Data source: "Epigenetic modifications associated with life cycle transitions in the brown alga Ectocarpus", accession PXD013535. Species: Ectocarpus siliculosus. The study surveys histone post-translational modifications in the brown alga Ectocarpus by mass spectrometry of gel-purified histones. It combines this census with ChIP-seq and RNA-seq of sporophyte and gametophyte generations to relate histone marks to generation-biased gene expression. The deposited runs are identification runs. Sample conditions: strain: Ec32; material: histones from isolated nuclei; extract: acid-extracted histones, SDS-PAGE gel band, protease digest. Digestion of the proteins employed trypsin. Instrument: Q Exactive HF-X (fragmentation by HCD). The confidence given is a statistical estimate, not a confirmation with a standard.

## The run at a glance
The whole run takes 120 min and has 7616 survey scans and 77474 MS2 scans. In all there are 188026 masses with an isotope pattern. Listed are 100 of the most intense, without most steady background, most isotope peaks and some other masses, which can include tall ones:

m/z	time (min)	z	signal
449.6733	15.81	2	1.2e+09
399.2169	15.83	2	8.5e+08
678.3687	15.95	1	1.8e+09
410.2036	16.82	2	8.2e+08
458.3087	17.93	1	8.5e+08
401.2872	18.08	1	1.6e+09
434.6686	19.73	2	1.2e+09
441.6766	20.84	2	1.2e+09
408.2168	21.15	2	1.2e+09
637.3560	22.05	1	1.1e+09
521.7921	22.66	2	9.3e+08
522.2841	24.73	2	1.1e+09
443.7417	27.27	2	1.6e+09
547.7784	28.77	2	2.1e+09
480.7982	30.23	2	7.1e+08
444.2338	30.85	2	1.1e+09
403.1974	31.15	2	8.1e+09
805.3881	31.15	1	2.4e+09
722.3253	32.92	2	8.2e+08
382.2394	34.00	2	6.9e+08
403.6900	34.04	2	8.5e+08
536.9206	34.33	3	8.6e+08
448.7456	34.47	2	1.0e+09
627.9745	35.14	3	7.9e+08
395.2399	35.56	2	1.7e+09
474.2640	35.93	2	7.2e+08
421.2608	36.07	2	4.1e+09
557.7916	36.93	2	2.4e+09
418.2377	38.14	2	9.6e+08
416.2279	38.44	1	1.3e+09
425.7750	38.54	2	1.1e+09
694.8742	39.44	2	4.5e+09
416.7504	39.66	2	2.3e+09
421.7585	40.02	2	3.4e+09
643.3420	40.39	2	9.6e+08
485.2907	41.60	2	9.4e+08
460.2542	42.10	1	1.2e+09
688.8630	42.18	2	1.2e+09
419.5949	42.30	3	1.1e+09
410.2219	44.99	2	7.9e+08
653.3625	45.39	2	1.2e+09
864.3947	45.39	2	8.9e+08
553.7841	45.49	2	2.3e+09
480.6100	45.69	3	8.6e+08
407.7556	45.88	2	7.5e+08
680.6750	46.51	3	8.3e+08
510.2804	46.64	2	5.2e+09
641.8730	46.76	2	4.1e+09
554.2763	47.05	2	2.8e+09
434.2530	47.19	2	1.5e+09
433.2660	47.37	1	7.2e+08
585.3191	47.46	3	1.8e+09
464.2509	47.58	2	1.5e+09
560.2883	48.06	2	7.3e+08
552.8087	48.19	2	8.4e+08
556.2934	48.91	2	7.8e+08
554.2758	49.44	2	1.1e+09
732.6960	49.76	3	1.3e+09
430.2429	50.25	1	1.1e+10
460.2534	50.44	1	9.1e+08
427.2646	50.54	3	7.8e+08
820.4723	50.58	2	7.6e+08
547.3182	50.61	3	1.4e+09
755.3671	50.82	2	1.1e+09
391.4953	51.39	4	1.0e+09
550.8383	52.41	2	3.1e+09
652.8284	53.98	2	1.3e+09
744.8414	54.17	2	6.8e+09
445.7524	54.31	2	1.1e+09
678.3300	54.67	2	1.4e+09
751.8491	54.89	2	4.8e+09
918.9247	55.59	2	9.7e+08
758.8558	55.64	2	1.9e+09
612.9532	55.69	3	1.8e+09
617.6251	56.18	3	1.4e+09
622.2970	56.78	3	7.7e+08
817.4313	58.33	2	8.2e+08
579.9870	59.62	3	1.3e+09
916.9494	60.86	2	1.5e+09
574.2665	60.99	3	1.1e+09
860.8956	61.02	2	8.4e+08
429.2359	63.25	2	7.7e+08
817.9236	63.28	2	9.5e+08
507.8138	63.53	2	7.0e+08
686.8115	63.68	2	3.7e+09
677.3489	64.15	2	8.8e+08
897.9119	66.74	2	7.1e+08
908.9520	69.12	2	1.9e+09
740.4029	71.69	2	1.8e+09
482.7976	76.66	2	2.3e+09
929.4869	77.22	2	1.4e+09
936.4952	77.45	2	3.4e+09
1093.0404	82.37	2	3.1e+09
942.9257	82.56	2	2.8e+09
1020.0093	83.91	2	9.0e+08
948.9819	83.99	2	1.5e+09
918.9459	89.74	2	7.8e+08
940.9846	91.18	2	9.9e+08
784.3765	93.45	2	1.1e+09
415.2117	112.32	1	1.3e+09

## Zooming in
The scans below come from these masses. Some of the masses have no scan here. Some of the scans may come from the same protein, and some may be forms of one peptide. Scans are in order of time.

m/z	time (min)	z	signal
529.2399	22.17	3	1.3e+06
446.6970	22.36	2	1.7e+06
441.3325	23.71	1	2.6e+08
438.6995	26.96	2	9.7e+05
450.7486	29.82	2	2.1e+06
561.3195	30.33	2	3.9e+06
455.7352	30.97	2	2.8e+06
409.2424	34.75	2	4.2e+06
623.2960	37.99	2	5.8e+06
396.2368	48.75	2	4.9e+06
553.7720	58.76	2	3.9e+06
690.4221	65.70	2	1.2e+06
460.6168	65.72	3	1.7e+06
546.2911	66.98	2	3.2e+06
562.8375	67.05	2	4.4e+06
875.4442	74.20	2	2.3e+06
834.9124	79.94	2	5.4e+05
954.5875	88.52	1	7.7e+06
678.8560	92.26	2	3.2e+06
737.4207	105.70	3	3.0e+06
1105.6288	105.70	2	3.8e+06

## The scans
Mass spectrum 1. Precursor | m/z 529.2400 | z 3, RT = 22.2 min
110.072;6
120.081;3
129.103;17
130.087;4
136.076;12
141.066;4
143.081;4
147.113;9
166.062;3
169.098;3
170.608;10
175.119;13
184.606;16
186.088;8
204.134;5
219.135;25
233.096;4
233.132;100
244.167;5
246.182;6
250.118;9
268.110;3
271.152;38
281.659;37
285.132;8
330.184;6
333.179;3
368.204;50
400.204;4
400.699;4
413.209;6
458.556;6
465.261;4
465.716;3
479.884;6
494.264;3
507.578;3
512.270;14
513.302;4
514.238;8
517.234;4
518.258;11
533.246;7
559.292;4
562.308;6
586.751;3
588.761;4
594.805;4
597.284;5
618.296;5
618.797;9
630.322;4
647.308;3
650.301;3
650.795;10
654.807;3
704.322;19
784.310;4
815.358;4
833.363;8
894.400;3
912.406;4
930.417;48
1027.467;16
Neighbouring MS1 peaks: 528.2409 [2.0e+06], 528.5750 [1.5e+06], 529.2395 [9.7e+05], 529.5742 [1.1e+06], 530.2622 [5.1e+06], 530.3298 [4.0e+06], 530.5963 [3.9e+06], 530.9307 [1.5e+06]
Marked peaks:
110.07 imm H
129.10 y_1-18
130.09 y_1-17
136.08 imm Y
147.11 y_1
250.12 a_2
413.21 y_3
597.28 y_9(2+)
654.81 y_10(2+)
ID: NYDWEEAHKEHK
Match probability: 0.35
Protein: Glucose-6-phosphate 1-dehydrogenase (G6PDH, D7FLD0), if the peptide is right

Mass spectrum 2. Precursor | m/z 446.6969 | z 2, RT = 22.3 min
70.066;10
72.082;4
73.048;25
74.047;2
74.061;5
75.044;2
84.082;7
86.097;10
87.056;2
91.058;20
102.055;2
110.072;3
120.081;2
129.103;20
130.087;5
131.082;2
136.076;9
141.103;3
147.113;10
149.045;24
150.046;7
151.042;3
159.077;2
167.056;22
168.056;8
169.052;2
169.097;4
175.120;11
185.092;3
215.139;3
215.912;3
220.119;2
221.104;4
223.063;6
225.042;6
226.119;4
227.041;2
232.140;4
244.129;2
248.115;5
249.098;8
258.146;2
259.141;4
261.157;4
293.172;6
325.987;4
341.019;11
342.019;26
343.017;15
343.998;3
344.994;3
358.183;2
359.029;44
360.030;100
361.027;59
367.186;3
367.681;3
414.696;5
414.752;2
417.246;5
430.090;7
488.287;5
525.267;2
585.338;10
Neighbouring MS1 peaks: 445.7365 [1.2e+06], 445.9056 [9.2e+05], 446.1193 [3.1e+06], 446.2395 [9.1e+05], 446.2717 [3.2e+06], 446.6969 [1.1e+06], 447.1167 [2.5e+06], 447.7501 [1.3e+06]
Marked peaks:
74.06 imm T
84.08 imm K-17
87.06 imm N
129.10 y_1-18
130.09 y_1-17
136.08 imm Y
147.11 y_1
244.13 y_2-17
261.16 y_2
414.70 parent-64(2+)
525.27 y_4
ID: M(ox)GYTYNK
Match probability: 0.90
Protein: Glucose-6-phosphate 1-dehydrogenase (G6PDH, D7FLD0)

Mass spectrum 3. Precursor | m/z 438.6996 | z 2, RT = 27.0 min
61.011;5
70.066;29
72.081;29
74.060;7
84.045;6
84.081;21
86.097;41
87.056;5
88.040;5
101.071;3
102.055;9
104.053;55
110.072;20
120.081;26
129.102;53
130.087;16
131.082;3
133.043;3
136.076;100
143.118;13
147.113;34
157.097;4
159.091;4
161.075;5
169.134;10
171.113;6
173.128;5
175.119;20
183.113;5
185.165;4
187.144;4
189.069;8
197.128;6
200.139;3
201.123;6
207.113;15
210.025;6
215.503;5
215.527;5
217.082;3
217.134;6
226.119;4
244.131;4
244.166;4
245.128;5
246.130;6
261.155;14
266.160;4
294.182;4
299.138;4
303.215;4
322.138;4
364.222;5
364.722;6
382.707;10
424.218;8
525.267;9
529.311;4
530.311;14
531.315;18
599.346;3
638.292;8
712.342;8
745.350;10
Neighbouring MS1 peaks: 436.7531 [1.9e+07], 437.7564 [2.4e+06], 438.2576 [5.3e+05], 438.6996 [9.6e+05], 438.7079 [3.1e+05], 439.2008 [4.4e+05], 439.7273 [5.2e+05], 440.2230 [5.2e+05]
Against scan 2, the neutral mass is about 15.99 Da lighter. Shared peaks include scan 2's y_1, y_2 and y_4.
Marked peaks:
74.06 imm T
84.08 imm K-17
87.06 imm N
104.05 imm M
129.10 y_1-18
130.09 y_1-17
136.08 imm Y
147.11 y_1
161.08 a_2
189.07 b_2
244.13 y_2-17
261.16 y_2
322.14 int(GYT)
424.22 y_3
525.27 y_4
745.35 y_6
ID: MGYTYNK
Match probability: 0.99
Protein: Glucose-6-phosphate 1-dehydrogenase (G6PDH, D7FLD0)

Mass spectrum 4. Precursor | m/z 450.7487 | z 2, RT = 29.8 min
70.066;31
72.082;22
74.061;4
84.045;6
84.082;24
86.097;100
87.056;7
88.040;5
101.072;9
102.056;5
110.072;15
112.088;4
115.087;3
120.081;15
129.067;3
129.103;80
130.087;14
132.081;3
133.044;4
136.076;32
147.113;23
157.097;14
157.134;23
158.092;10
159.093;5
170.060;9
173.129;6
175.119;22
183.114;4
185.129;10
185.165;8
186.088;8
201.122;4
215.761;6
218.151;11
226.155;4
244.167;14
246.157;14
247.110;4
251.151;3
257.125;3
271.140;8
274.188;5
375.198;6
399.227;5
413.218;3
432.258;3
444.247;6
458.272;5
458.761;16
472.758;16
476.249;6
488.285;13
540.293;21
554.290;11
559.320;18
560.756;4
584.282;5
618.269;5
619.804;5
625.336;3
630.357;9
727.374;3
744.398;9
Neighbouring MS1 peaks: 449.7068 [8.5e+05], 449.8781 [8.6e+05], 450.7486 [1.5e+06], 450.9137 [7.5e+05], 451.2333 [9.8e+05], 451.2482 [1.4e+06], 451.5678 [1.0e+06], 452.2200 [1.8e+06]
Marked peaks:
72.08 imm V
84.05 imm E-18
86.10 imm L/I
87.06 imm N
102.06 imm E
112.09 imm R-17
129.10 a_2
157.10 b_2
157.13 int(AL-28)
158.09 y_1-17
175.12 y_1
185.13 int(AL)
186.09 int(NA)
246.16 y_2
257.13 int(NAA)
271.14 b_3
375.20 y_3
413.22 b_5
488.29 y_4
559.32 y_5
630.36 y_6
727.37 y_7-17
744.40 y_7
ID: GVNAALEAR
Match probability: 0.99
Protein: Ribosome maturation factor RimP N-terminal domain-containing protein (Esi_0159_0058, D7FLF3)

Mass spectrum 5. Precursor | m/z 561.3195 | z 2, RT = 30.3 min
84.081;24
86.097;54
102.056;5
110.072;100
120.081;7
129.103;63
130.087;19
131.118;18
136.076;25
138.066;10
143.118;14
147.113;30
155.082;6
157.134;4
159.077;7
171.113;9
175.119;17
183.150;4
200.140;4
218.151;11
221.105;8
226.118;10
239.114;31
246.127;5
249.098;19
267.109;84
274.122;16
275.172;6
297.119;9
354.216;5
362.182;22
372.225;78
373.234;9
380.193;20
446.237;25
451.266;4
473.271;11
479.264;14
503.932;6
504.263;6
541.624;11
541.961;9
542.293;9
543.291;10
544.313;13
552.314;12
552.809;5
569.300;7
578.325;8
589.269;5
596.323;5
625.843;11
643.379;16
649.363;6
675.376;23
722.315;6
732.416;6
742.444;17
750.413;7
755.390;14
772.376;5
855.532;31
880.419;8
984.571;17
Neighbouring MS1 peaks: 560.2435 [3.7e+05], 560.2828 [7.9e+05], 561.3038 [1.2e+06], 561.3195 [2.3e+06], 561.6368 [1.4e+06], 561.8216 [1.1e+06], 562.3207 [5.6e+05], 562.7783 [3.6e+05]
Marked peaks:
84.08 imm K-17
86.10 imm L/I
102.06 imm E
110.07 imm H
129.10 y_1-18
130.09 y_1-17
143.12 int(VA-28)
147.11 y_1
155.08 int(PG)
171.11 int(VA)
200.14 y_2-18
218.15 y_2
226.12 int(PGA)
239.11 a_2
249.10 b_2-18
267.11 b_2
275.17 y_3
354.22 y_4-18
362.18 b_3-18
372.23 y_4
380.19 b_3
451.27 a_4
473.27 y_5
479.26 b_4
544.31 y_6
552.31 parent-18(2+)
552.81 parent-17(2+)
578.33 b_5
643.38 y_7
649.36 b_6
742.44 y_8
750.41 b_7
855.53 y_9
984.57 y_10
ID: HELVVATPGAK
Match probability: 0.99
Protein: Ribosome maturation factor RimP N-terminal domain-containing protein (Esi_0159_0058, D7FLF3)

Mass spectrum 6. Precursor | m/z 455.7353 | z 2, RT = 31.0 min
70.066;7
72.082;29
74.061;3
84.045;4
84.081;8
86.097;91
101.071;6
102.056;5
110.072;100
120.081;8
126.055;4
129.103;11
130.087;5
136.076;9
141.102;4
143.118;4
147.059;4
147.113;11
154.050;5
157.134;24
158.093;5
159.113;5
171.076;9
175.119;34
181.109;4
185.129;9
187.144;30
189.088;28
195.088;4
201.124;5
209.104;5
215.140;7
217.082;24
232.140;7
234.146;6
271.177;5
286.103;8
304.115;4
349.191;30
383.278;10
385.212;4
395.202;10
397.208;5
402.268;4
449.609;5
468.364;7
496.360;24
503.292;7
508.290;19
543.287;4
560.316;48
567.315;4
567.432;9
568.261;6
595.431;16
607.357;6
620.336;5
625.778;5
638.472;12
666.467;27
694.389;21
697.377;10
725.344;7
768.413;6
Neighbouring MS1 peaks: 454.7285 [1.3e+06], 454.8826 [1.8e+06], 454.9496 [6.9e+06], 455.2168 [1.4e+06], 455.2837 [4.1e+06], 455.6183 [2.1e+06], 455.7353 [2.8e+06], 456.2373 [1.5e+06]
Marked peaks:
72.08 imm V
84.05 imm E-18
86.10 imm L/I
102.06 imm E
136.08 imm Y
158.09 y_1-17
175.12 y_1
189.09 a_2
217.08 b_2
232.14 y_2
286.10 b_3-18
304.12 b_3
395.20 y_3
508.29 y_4
607.36 y_5
694.39 y_6
ID: SESVIYGR
Match probability: 0.99
Protein: Uncharacterized protein (Esi_0022_0107, D8LIH0)
Likely interfering peptide: RILIVAHGNTIR (3+, m/z 454.95): b_3 383.28, b_4 496.36, y_4 503.29, y_5 560.32, b_5 595.43, b_6 666.47, y_6 697.38, y_7 768.41

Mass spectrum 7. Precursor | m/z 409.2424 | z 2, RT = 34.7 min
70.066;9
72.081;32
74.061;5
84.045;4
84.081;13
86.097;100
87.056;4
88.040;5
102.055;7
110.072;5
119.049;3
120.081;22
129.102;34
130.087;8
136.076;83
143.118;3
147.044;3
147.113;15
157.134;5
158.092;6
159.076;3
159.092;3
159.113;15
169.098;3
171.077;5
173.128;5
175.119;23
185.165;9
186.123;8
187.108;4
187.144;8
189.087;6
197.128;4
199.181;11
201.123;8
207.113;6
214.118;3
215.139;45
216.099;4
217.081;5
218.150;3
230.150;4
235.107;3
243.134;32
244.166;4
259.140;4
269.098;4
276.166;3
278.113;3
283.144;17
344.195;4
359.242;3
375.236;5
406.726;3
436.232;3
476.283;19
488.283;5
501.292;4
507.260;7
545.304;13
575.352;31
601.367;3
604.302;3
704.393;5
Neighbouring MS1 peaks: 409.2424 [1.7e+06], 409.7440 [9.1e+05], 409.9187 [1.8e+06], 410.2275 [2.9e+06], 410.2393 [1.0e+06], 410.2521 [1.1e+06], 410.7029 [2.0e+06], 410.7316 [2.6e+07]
Marked peaks:
72.08 imm V
74.06 imm T
84.05 imm E-18
86.10 imm L/I
102.06 imm E
158.09 y_1-17
173.13 int(VT-28)
175.12 y_1
201.12 int(VT)
215.14 a_2
243.13 b_2
259.14 y_2-17
276.17 y_2
375.24 y_3
476.28 y_4
575.35 y_5
704.39 y_6
ID: LEVTVTR
Match probability: 0.99
Protein: Ribosome maturation factor RimP N-terminal domain-containing protein (Esi_0159_0058, D7FLF3)

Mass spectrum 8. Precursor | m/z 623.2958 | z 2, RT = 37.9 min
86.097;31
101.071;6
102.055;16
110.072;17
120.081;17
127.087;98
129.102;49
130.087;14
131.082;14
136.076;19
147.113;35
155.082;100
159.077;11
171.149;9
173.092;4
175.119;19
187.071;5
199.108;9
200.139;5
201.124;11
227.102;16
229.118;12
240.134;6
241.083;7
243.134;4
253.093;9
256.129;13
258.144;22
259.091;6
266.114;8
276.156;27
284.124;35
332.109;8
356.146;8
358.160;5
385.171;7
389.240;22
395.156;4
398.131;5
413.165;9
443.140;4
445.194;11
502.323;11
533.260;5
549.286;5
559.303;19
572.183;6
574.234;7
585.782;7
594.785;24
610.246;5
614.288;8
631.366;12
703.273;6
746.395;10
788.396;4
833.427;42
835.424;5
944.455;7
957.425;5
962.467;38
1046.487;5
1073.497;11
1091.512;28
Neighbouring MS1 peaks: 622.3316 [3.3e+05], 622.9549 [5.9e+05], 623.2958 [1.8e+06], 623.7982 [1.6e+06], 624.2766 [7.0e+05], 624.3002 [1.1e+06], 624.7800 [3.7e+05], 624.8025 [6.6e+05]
Marked peaks:
86.10 imm L/I
102.06 imm E
127.09 a_2
129.10 y_1-18
130.09 y_1-17
147.11 y_1
155.08 b_2
199.11 int(PE-28)
227.10 int(PE)
241.08 int(EE-18)
243.13 int(EL)
256.13 a_3
258.14 y_2-18
259.09 int(EE)
266.11 b_3-18
276.16 y_2
284.12 b_3
332.11 int(ESD)
356.15 int(PEE)
358.16 int(DEL)
385.17 a_4
389.24 y_3
395.16 b_4-18
413.17 b_4
445.19 int(SDEL)
502.32 y_4
585.78 y_10-18(2+)
594.79 y_10(2+)
614.29 parent-18(2+)
631.37 y_5
746.40 y_6
833.43 y_7
944.46 y_8-18
962.47 y_8
1073.50 y_9-18
1091.51 y_9
ID: GPEESDELIEK
Match probability: 0.99
Protein: Glucose-6-phosphate 1-dehydrogenase (G6PDH, D7FLD0)

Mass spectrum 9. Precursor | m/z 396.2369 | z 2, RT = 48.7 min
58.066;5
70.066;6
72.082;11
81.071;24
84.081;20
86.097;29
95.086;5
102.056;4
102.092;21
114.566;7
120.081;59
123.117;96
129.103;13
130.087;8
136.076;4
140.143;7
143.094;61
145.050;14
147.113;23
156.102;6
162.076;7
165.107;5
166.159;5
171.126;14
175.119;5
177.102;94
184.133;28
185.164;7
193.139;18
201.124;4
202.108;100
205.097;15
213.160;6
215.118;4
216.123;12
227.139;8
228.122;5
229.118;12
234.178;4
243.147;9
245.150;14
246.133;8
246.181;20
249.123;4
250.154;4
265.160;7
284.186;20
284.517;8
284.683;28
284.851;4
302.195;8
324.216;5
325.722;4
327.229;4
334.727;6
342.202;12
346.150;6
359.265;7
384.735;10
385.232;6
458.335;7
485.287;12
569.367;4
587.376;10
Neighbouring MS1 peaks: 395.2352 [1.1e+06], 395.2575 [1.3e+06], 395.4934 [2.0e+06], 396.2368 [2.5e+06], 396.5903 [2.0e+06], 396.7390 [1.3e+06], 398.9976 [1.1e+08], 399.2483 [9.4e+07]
Marked peaks:
72.08 imm V
84.08 imm K-17
86.10 imm L/I
102.06 imm E
120.08 imm F
129.10 y_1-18
130.09 y_1-17
147.11 y_1
177.10 a_2
205.10 b_2
246.18 y_2
342.20 int(EVI)
359.27 y_3
458.34 y_4
569.37 y_5-18
587.38 y_5
ID: GFEVIVK
Match probability: 0.99
Protein: Ribosome maturation factor RimP N-terminal domain-containing protein (Esi_0159_0058, D7FLF3)

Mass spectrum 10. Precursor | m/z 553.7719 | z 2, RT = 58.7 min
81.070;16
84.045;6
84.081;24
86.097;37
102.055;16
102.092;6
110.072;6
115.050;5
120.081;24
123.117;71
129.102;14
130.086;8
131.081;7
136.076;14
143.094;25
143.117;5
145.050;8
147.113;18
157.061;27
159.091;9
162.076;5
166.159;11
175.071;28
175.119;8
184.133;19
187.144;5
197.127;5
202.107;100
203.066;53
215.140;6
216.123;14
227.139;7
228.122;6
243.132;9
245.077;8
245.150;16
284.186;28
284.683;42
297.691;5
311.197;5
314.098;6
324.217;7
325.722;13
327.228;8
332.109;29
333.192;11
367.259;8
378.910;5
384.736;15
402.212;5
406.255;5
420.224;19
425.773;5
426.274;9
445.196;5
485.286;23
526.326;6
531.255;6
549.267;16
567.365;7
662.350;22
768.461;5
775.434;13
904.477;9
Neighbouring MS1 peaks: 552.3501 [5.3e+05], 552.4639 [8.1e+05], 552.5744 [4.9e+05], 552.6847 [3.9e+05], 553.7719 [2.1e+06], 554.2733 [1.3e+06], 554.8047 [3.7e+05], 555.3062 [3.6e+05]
Marked peaks:
84.05 imm E-18
84.08 imm K-17
86.10 imm L/I
102.06 imm E
129.10 y_1-18
130.09 y_1-17
147.11 y_1
159.09 imm W
175.07 a_2
203.07 b_2
314.10 b_3-18
332.11 b_3
333.19 y_2
402.21 y_3-18
420.22 y_3
445.20 b_4
531.26 y_4-18
549.27 y_4
662.35 y_5
775.43 y_6
904.48 y_7
ID: SDELLESWK
Match probability: 0.99
Protein: Glucose-6-phosphate 1-dehydrogenase (G6PDH, D7FLD0)

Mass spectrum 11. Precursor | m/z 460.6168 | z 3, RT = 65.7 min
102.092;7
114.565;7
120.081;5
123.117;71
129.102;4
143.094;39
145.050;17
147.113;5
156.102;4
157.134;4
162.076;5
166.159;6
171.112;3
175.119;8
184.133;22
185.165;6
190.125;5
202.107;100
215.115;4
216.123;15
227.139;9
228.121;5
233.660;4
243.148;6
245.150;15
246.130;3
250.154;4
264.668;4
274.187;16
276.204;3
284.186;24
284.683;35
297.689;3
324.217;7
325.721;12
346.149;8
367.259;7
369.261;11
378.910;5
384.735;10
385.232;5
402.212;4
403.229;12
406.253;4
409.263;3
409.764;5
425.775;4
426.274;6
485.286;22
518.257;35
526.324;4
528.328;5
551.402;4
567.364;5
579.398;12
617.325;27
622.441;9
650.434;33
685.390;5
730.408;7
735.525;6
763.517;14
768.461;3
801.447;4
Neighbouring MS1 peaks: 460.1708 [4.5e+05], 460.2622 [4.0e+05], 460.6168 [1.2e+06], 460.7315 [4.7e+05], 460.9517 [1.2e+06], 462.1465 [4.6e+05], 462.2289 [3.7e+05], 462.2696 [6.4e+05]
Marked peaks:
120.08 b_2-17(2+)
175.12 y_1
233.66 b_4(2+)
274.19 y_2
325.72 b_6(2+)
369.26 b_3
403.23 y_3
518.26 y_4
551.40 a_5
579.40 b_5
617.33 y_5
622.44 a_6
650.43 b_6
730.41 y_6
735.53 a_7
763.52 b_7
801.45 y_7
ID: VRIPLALVDEVR
Match probability: 0.99
Protein: Ribosome maturation factor RimP N-terminal domain-containing protein (Esi_0159_0058, D7FLF3)

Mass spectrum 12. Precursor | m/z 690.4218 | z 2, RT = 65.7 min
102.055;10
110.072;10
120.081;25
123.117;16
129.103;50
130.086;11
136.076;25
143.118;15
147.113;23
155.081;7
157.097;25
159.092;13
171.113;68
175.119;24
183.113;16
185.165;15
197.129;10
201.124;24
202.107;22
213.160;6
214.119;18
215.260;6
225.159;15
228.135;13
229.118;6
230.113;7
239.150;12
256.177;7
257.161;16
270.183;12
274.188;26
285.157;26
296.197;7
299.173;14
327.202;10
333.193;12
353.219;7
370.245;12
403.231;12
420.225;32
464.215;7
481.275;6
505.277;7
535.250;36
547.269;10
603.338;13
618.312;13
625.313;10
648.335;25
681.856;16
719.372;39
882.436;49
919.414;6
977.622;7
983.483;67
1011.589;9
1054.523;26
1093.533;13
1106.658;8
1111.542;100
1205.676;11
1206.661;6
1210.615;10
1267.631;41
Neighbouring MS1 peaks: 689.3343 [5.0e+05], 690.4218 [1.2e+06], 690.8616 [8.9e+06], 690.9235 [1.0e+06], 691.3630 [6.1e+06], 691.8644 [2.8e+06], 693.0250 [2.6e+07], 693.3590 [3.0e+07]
Same neutral mass as scan 11, in a different charge state and at about the same time. The peaks in common include that scan's y_1, y_2 and y_3.
Marked peaks:
102.06 imm E
175.12 y_1
239.15 b_2-17
256.18 b_2
257.16 y_2-17
274.19 y_2
403.23 y_3
977.62 b_9
1011.59 y_9
1106.66 b_10
ID: VRIPLALVDEVR
Match probability: 0.90
Protein: Ribosome maturation factor RimP N-terminal domain-containing protein (Esi_0159_0058, D7FLF3)

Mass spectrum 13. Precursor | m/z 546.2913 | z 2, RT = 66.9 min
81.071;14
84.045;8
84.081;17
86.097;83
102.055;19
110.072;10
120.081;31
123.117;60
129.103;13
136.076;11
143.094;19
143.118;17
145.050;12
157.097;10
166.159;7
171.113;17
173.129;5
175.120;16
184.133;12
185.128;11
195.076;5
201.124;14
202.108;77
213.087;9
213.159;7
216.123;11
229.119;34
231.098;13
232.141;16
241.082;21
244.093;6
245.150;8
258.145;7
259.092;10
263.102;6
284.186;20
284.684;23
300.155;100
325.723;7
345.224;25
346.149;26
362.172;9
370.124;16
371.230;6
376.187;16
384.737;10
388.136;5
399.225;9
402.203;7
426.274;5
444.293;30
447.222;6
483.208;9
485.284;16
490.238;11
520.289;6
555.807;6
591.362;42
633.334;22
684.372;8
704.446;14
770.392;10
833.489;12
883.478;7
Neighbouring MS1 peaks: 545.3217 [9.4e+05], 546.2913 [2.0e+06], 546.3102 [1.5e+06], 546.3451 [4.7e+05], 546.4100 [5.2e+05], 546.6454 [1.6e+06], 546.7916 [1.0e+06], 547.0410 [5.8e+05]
Marked peaks:
84.05 imm E-18
86.10 imm L/I
102.06 a_1
120.08 imm F
175.12 y_1
231.10 a_2
232.14 y_2
241.08 b_2-18
259.09 b_2
345.22 y_3
370.12 b_3-18
388.14 b_3
444.29 y_4
483.21 b_4-18
591.36 y_5
704.45 y_6
833.49 y_7
ID: EEELFVLGR
Match probability: 0.99
Protein: Ribosome maturation factor RimP N-terminal domain-containing protein (Esi_0159_0058, D7FLF3)

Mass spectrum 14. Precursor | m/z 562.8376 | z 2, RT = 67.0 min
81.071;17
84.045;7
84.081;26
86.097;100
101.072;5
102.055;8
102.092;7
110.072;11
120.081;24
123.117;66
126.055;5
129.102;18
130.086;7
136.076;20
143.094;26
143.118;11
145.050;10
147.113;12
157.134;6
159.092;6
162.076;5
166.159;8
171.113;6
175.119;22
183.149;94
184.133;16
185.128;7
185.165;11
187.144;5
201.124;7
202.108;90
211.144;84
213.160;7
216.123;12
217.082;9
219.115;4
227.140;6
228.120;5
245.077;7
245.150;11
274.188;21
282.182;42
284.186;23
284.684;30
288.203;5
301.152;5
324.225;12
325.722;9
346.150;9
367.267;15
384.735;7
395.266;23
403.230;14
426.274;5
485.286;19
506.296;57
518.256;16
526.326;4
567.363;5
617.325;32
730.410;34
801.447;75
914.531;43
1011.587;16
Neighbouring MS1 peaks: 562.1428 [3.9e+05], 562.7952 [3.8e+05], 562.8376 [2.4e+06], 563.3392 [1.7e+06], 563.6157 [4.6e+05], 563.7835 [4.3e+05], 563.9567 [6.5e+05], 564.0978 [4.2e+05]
Compared with scan 11, this peptide measures about 255.17 Da lighter. Shared peaks include that scan's y_1, y_2, y_3, y_4, y_5, y_6 and y_7. Shifted by that mass: that scan's b_5 to 324.23 (b_3 here), b_6 to 395.27 (b_4 here).
Marked peaks:
84.05 imm E-18
86.10 imm L/I
102.06 imm E
157.13 int(LA-28)
175.12 y_1
183.15 a_2
185.13 int(LA)
185.17 int(LV-28)
211.14 b_2
213.16 int(LV)
217.08 int(DE-28)
245.08 int(DE)
274.19 y_2
282.18 int(PLA)
324.23 b_3
395.27 b_4
403.23 y_3
506.30 y_9(2+)
518.26 y_4
617.33 y_5
730.41 y_6
801.45 y_7
914.53 y_8
1011.59 y_9
ID: IPLALVDEVR
Match probability: 0.99
Protein: Ribosome maturation factor RimP N-terminal domain-containing protein (Esi_0159_0058, D7FLF3)

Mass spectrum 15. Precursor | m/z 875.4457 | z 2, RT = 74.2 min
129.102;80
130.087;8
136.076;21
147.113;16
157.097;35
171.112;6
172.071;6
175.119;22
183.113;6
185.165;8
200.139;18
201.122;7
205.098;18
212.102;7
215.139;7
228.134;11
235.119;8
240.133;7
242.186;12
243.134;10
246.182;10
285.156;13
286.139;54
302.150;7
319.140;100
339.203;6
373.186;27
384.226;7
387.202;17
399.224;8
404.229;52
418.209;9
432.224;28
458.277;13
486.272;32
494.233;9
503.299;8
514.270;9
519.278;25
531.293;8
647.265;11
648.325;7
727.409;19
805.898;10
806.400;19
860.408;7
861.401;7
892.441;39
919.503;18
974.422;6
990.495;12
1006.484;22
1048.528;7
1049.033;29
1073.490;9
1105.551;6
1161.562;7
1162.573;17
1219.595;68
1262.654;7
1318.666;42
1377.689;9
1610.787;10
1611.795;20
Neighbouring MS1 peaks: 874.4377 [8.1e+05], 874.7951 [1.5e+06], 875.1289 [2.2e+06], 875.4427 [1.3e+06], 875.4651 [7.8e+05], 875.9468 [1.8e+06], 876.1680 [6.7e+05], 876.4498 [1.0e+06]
Marked peaks:
129.10 y_1-18
130.09 y_1-17
147.11 y_1
205.10 b_2
246.18 y_2
285.16 int(GNI)
319.14 b_3
384.23 int(GNIV)
404.23 a_4
432.22 b_4
503.30 a_5
514.27 b_5-17
519.28 y_5
531.29 b_5
647.27 int(PFEGTD)
648.33 y_6
892.44 y_8
1006.48 y_9
1105.55 y_10
1162.57 y_11
1219.60 y_12
1318.67 y_13
ID: FGNIVGGVNPFEGTDVK
Match probability: 0.99
Protein: Ribosome maturation factor RimP N-terminal domain-containing protein (Esi_0159_0058, D7FLF3)
Likely interfering peptide: GVELKPGFALPHDENVGAVVVGFDR (3+, m/z 874.79): b_2 157.10, y_1 175.12, b_3 286.14, b_4 399.22, y_4 494.23, y_9 919.50, y_15 1610.79

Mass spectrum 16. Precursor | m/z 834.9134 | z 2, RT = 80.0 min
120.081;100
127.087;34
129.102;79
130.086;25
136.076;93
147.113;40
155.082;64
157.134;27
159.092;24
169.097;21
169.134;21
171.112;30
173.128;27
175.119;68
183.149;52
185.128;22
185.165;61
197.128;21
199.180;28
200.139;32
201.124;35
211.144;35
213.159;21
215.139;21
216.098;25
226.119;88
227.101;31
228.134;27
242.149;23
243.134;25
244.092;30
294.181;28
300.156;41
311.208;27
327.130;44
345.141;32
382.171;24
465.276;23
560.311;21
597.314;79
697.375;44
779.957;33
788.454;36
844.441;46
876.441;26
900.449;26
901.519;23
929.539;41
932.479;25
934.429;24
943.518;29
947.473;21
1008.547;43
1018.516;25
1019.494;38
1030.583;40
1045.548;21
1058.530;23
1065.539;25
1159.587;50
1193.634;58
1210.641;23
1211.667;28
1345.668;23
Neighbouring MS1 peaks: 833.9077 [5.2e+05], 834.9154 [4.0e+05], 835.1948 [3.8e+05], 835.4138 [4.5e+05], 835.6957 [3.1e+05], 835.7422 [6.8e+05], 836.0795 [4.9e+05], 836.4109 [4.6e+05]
Marked peaks:
129.10 y_1-18
130.09 y_1-17
136.08 imm Y
147.11 y_1
228.13 int(AGV)
327.13 b_3-18
345.14 b_3
597.31 y_11(2+)
788.45 y_8
901.52 y_9
1030.58 y_10
1193.63 y_11
ID: ETNMYEIALETAGVK
Match probability: 0.90
Protein: Haloacid dehalogenase-like hydrolase (Esi_0023_0124, D8LIY6)

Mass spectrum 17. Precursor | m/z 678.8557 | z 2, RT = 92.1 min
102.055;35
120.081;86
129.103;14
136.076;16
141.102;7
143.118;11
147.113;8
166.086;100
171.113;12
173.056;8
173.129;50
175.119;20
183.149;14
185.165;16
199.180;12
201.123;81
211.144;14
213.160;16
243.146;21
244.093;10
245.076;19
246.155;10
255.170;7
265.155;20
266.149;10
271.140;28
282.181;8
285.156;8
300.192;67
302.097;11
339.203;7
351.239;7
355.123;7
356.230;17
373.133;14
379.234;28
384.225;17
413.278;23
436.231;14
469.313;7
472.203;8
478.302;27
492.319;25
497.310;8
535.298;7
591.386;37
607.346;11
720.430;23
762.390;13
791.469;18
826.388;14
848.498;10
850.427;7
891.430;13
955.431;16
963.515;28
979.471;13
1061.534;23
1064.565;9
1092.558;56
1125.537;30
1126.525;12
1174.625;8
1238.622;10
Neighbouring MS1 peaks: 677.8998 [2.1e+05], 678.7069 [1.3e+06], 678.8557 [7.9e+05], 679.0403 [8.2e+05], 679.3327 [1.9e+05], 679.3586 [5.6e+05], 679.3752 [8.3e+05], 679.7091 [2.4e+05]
Marked peaks:
102.06 imm E
120.08 imm F
166.09 y_1
183.15 a_2
211.14 b_2
244.09 int(AGD)
265.16 y_2
266.15 int(PPA)
282.18 int(PAL)
302.10 int(GDE)
351.24 a_4
373.13 int(EAGD)
379.23 b_4
478.30 int(PPALV)
492.32 b_5
591.39 b_6
607.35 int(PPALVE)
720.43 b_7
791.47 b_8
963.52 b_10
1064.57 a_11
1092.56 b_11
ID: LPPALVEAGDEVF
Match probability: 0.99
Protein: Ribosome maturation factor RimP N-terminal domain-containing protein (Esi_0159_0058, D7FLF3)

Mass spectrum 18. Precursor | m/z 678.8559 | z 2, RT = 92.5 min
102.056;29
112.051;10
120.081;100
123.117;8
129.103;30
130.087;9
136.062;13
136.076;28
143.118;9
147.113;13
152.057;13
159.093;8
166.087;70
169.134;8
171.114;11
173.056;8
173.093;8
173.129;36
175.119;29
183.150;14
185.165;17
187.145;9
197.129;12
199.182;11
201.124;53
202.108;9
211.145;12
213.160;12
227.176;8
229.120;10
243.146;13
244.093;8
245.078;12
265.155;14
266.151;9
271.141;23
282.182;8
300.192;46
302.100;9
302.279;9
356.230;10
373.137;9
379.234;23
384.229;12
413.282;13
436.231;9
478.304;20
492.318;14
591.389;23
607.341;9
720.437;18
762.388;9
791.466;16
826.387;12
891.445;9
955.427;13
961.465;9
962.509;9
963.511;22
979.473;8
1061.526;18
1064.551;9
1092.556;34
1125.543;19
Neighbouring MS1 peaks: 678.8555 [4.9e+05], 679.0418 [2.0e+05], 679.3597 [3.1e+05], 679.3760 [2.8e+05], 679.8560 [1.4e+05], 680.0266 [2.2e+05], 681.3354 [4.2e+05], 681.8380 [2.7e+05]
Same precursor as scan 17 and at about the same time. Recurring here: scan 17's b_5, b_6, b_7, b_8, b_10, b_11, y_1 and y_2.
Marked peaks:
102.06 imm E
120.08 imm F
166.09 y_1
183.15 a_2
211.15 b_2
244.09 int(AGD)
265.16 y_2
266.15 int(PPA)
282.18 int(PAL)
302.10 int(GDE)
373.14 int(EAGD)
379.23 b_4
478.30 int(PPALV)
492.32 b_5
591.39 b_6
607.34 int(PPALVE)
720.44 b_7
791.47 b_8
963.51 b_10
1092.56 b_11
ID: LPPALVEAGDEVF
Match probability: 0.99
Protein: Ribosome maturation factor RimP N-terminal domain-containing protein (Esi_0159_0058, D7FLF3)

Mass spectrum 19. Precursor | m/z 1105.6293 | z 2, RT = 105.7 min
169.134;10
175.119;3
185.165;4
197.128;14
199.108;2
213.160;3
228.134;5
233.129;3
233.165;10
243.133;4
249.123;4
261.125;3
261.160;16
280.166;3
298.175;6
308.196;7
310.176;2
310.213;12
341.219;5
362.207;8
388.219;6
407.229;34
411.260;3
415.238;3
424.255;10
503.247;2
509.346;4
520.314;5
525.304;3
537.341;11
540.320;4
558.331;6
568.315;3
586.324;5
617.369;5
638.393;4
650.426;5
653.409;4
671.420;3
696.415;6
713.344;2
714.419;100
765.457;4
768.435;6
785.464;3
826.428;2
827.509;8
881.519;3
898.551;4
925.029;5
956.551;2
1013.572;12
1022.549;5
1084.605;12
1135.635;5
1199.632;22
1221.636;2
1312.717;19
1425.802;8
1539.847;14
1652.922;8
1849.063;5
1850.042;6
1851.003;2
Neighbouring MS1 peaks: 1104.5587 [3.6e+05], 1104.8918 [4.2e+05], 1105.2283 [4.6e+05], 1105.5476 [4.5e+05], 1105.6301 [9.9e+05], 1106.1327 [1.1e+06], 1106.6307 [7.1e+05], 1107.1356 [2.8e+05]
Marked peaks:
169.13 int(PV-28)
185.17 int(VL-28)
197.13 int(PV)
199.11 int(TP)
213.16 int(VL)
228.13 int(LN)
233.13 int(PY-28)
233.17 a_2
243.13 int(EI)
249.12 int(FT)
261.13 int(PY)
261.16 b_2
280.17 int(TPV-18)
298.18 int(TPV)
308.20 int(IPP)
310.18 y_2
310.21 int(PVL)
341.22 int(LNL)
362.21 b_3
407.23 y_3
411.26 int(TPVL)
424.26 int(PVLN)
520.31 y_4
537.34 int(PVLNL)
540.32 b_5-18
558.33 b_5
568.32 int(PPLPY)
617.37 y_5
650.43 int(PVLNLI)
653.41 b_6-18
671.42 b_6
714.42 y_6
768.44 b_7-17
785.46 b_7
827.51 y_7
881.52 b_8-17
898.55 b_8
925.03 y_17(2+)
956.55 y_8
1013.57 y_9
1084.61 y_10
1199.63 y_11
1312.72 y_12
1425.80 y_13
1539.85 y_14
1652.92 y_15
1849.06 y_17
ID: IFTPVLNLIDAGEIPPLPYK
Match probability: 0.99
Protein: Glucose-6-phosphate 1-dehydrogenase (G6PDH, D7FLD0)

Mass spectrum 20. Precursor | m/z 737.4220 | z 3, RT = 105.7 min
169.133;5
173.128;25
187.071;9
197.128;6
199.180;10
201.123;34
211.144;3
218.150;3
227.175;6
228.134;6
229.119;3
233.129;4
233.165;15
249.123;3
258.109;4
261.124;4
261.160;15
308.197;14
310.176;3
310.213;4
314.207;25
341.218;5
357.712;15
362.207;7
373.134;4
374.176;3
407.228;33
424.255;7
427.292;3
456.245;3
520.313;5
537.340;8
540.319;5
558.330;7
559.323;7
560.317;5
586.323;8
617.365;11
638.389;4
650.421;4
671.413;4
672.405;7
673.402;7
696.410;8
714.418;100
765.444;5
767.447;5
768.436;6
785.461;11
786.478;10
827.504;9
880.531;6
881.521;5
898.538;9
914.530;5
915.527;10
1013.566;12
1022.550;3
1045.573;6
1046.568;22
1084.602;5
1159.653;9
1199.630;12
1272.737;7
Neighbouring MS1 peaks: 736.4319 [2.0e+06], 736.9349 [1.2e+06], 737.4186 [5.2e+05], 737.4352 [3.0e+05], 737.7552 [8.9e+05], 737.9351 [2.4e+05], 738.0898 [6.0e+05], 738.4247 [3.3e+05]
Same neutral mass as scan 19, in a different charge state and at about the same time. Recurring here: that scan's y_3, y_4, y_5, y_6, y_7, y_9, y_10 and y_11.
Marked peaks:
169.13 int(PV-28)
187.07 int(DA)
197.13 int(PV)
199.18 int(LI-28)
211.14 int(IP)
227.18 int(LI)
228.13 int(LN)
229.12 int(ID)
233.13 int(PY-28)
233.17 a_2
249.12 int(FT)
258.11 int(AGE)
261.12 int(PY)
261.16 b_2
308.20 int(IPP)
310.18 y_2
310.21 int(PVL)
341.22 int(LNL)
357.71 y_6(2+)
362.21 b_3
373.13 int(DAGE)
407.23 y_3
424.26 int(PVLN)
456.25 int(NLID)
520.31 y_4
537.34 int(PVLNL)
540.32 b_5-18
558.33 b_5
617.37 y_5
650.42 int(PVLNLI)
671.41 b_6
714.42 y_6
767.45 b_7-18
785.46 b_7
827.50 y_7
880.53 b_8-18
898.54 b_8
1013.57 y_9
1084.60 y_10
1199.63 y_11
ID: IFTPVLNLIDAGEIPPLPYK
Match probability: 0.99
Protein: Glucose-6-phosphate 1-dehydrogenase (G6PDH, D7FLD0)
Likely interfering peptide: TVLIMELINNIAK (2+, m/z 736.43): b_2 201.12, y_2 218.15, b_3 314.21, b_4 427.29, y_5 559.32, y_6 672.41, y_8 914.53, y_9 1045.57

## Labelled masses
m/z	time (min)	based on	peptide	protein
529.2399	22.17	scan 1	NYDWEEAHKEHK (only a guess)	G6PDH, if the peptide is right
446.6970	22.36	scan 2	M(ox)GYTYNK	G6PDH
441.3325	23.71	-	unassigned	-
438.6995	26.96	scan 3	MGYTYNK	G6PDH
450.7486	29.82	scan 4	GVNAALEAR	Ribosome maturation factor RimP N-terminal domain-containing protein (D7FLF3)
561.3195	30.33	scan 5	HELVVATPGAK	Ribosome maturation factor RimP N-terminal domain-containing protein (D7FLF3)
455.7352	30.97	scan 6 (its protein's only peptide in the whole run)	SESVIYGR	Uncharacterized protein (D8LIH0) (rests on one peptide)
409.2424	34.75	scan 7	LEVTVTR	Ribosome maturation factor RimP N-terminal domain-containing protein (D7FLF3)
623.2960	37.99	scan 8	GPEESDELIEK	G6PDH
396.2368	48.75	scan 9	GFEVIVK	Ribosome maturation factor RimP N-terminal domain-containing protein (D7FLF3)
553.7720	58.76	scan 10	SDELLESWK	G6PDH
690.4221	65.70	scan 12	VRIPLALVDEVR	Ribosome maturation factor RimP N-terminal domain-containing protein (D7FLF3)
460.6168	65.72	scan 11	VRIPLALVDEVR	Ribosome maturation factor RimP N-terminal domain-containing protein (D7FLF3)
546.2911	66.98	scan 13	EEELFVLGR	Ribosome maturation factor RimP N-terminal domain-containing protein (D7FLF3)
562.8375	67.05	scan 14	IPLALVDEVR	Ribosome maturation factor RimP N-terminal domain-containing protein (D7FLF3)
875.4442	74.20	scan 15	FGNIVGGVNPFEGTDVK	Ribosome maturation factor RimP N-terminal domain-containing protein (D7FLF3)
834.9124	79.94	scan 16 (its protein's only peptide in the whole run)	ETNMYEIALETAGVK	Haloacid dehalogenase-like hydrolase (D8LIY6) (rests on one peptide)
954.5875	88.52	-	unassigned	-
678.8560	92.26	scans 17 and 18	LPPALVEAGDEVF	Ribosome maturation factor RimP N-terminal domain-containing protein (D7FLF3)
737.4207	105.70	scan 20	IFTPVLNLIDAGEIPPLPYK	G6PDH
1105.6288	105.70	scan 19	IFTPVLNLIDAGEIPPLPYK	G6PDH

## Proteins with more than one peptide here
- Scans 2, 3, 8, 10, 19 and 20: 4 peptides of Glucose-6-phosphate 1-dehydrogenase (G6PDH, D7FLD0). These scans cover residues 467-495 and 500-517 of its 529 residues. Scan 1 may belong here too.
- Scans 4, 5, 7, 9, 11, 12, 13, 14, 15, 17 and 18: 9 peptides of Ribosome maturation factor RimP N-terminal domain-containing protein (Esi_0159_0058, D7FLF3). These scans cover residues 151-167, 228-234, 258-286, 300-306 and 338-362 of its 362 residues.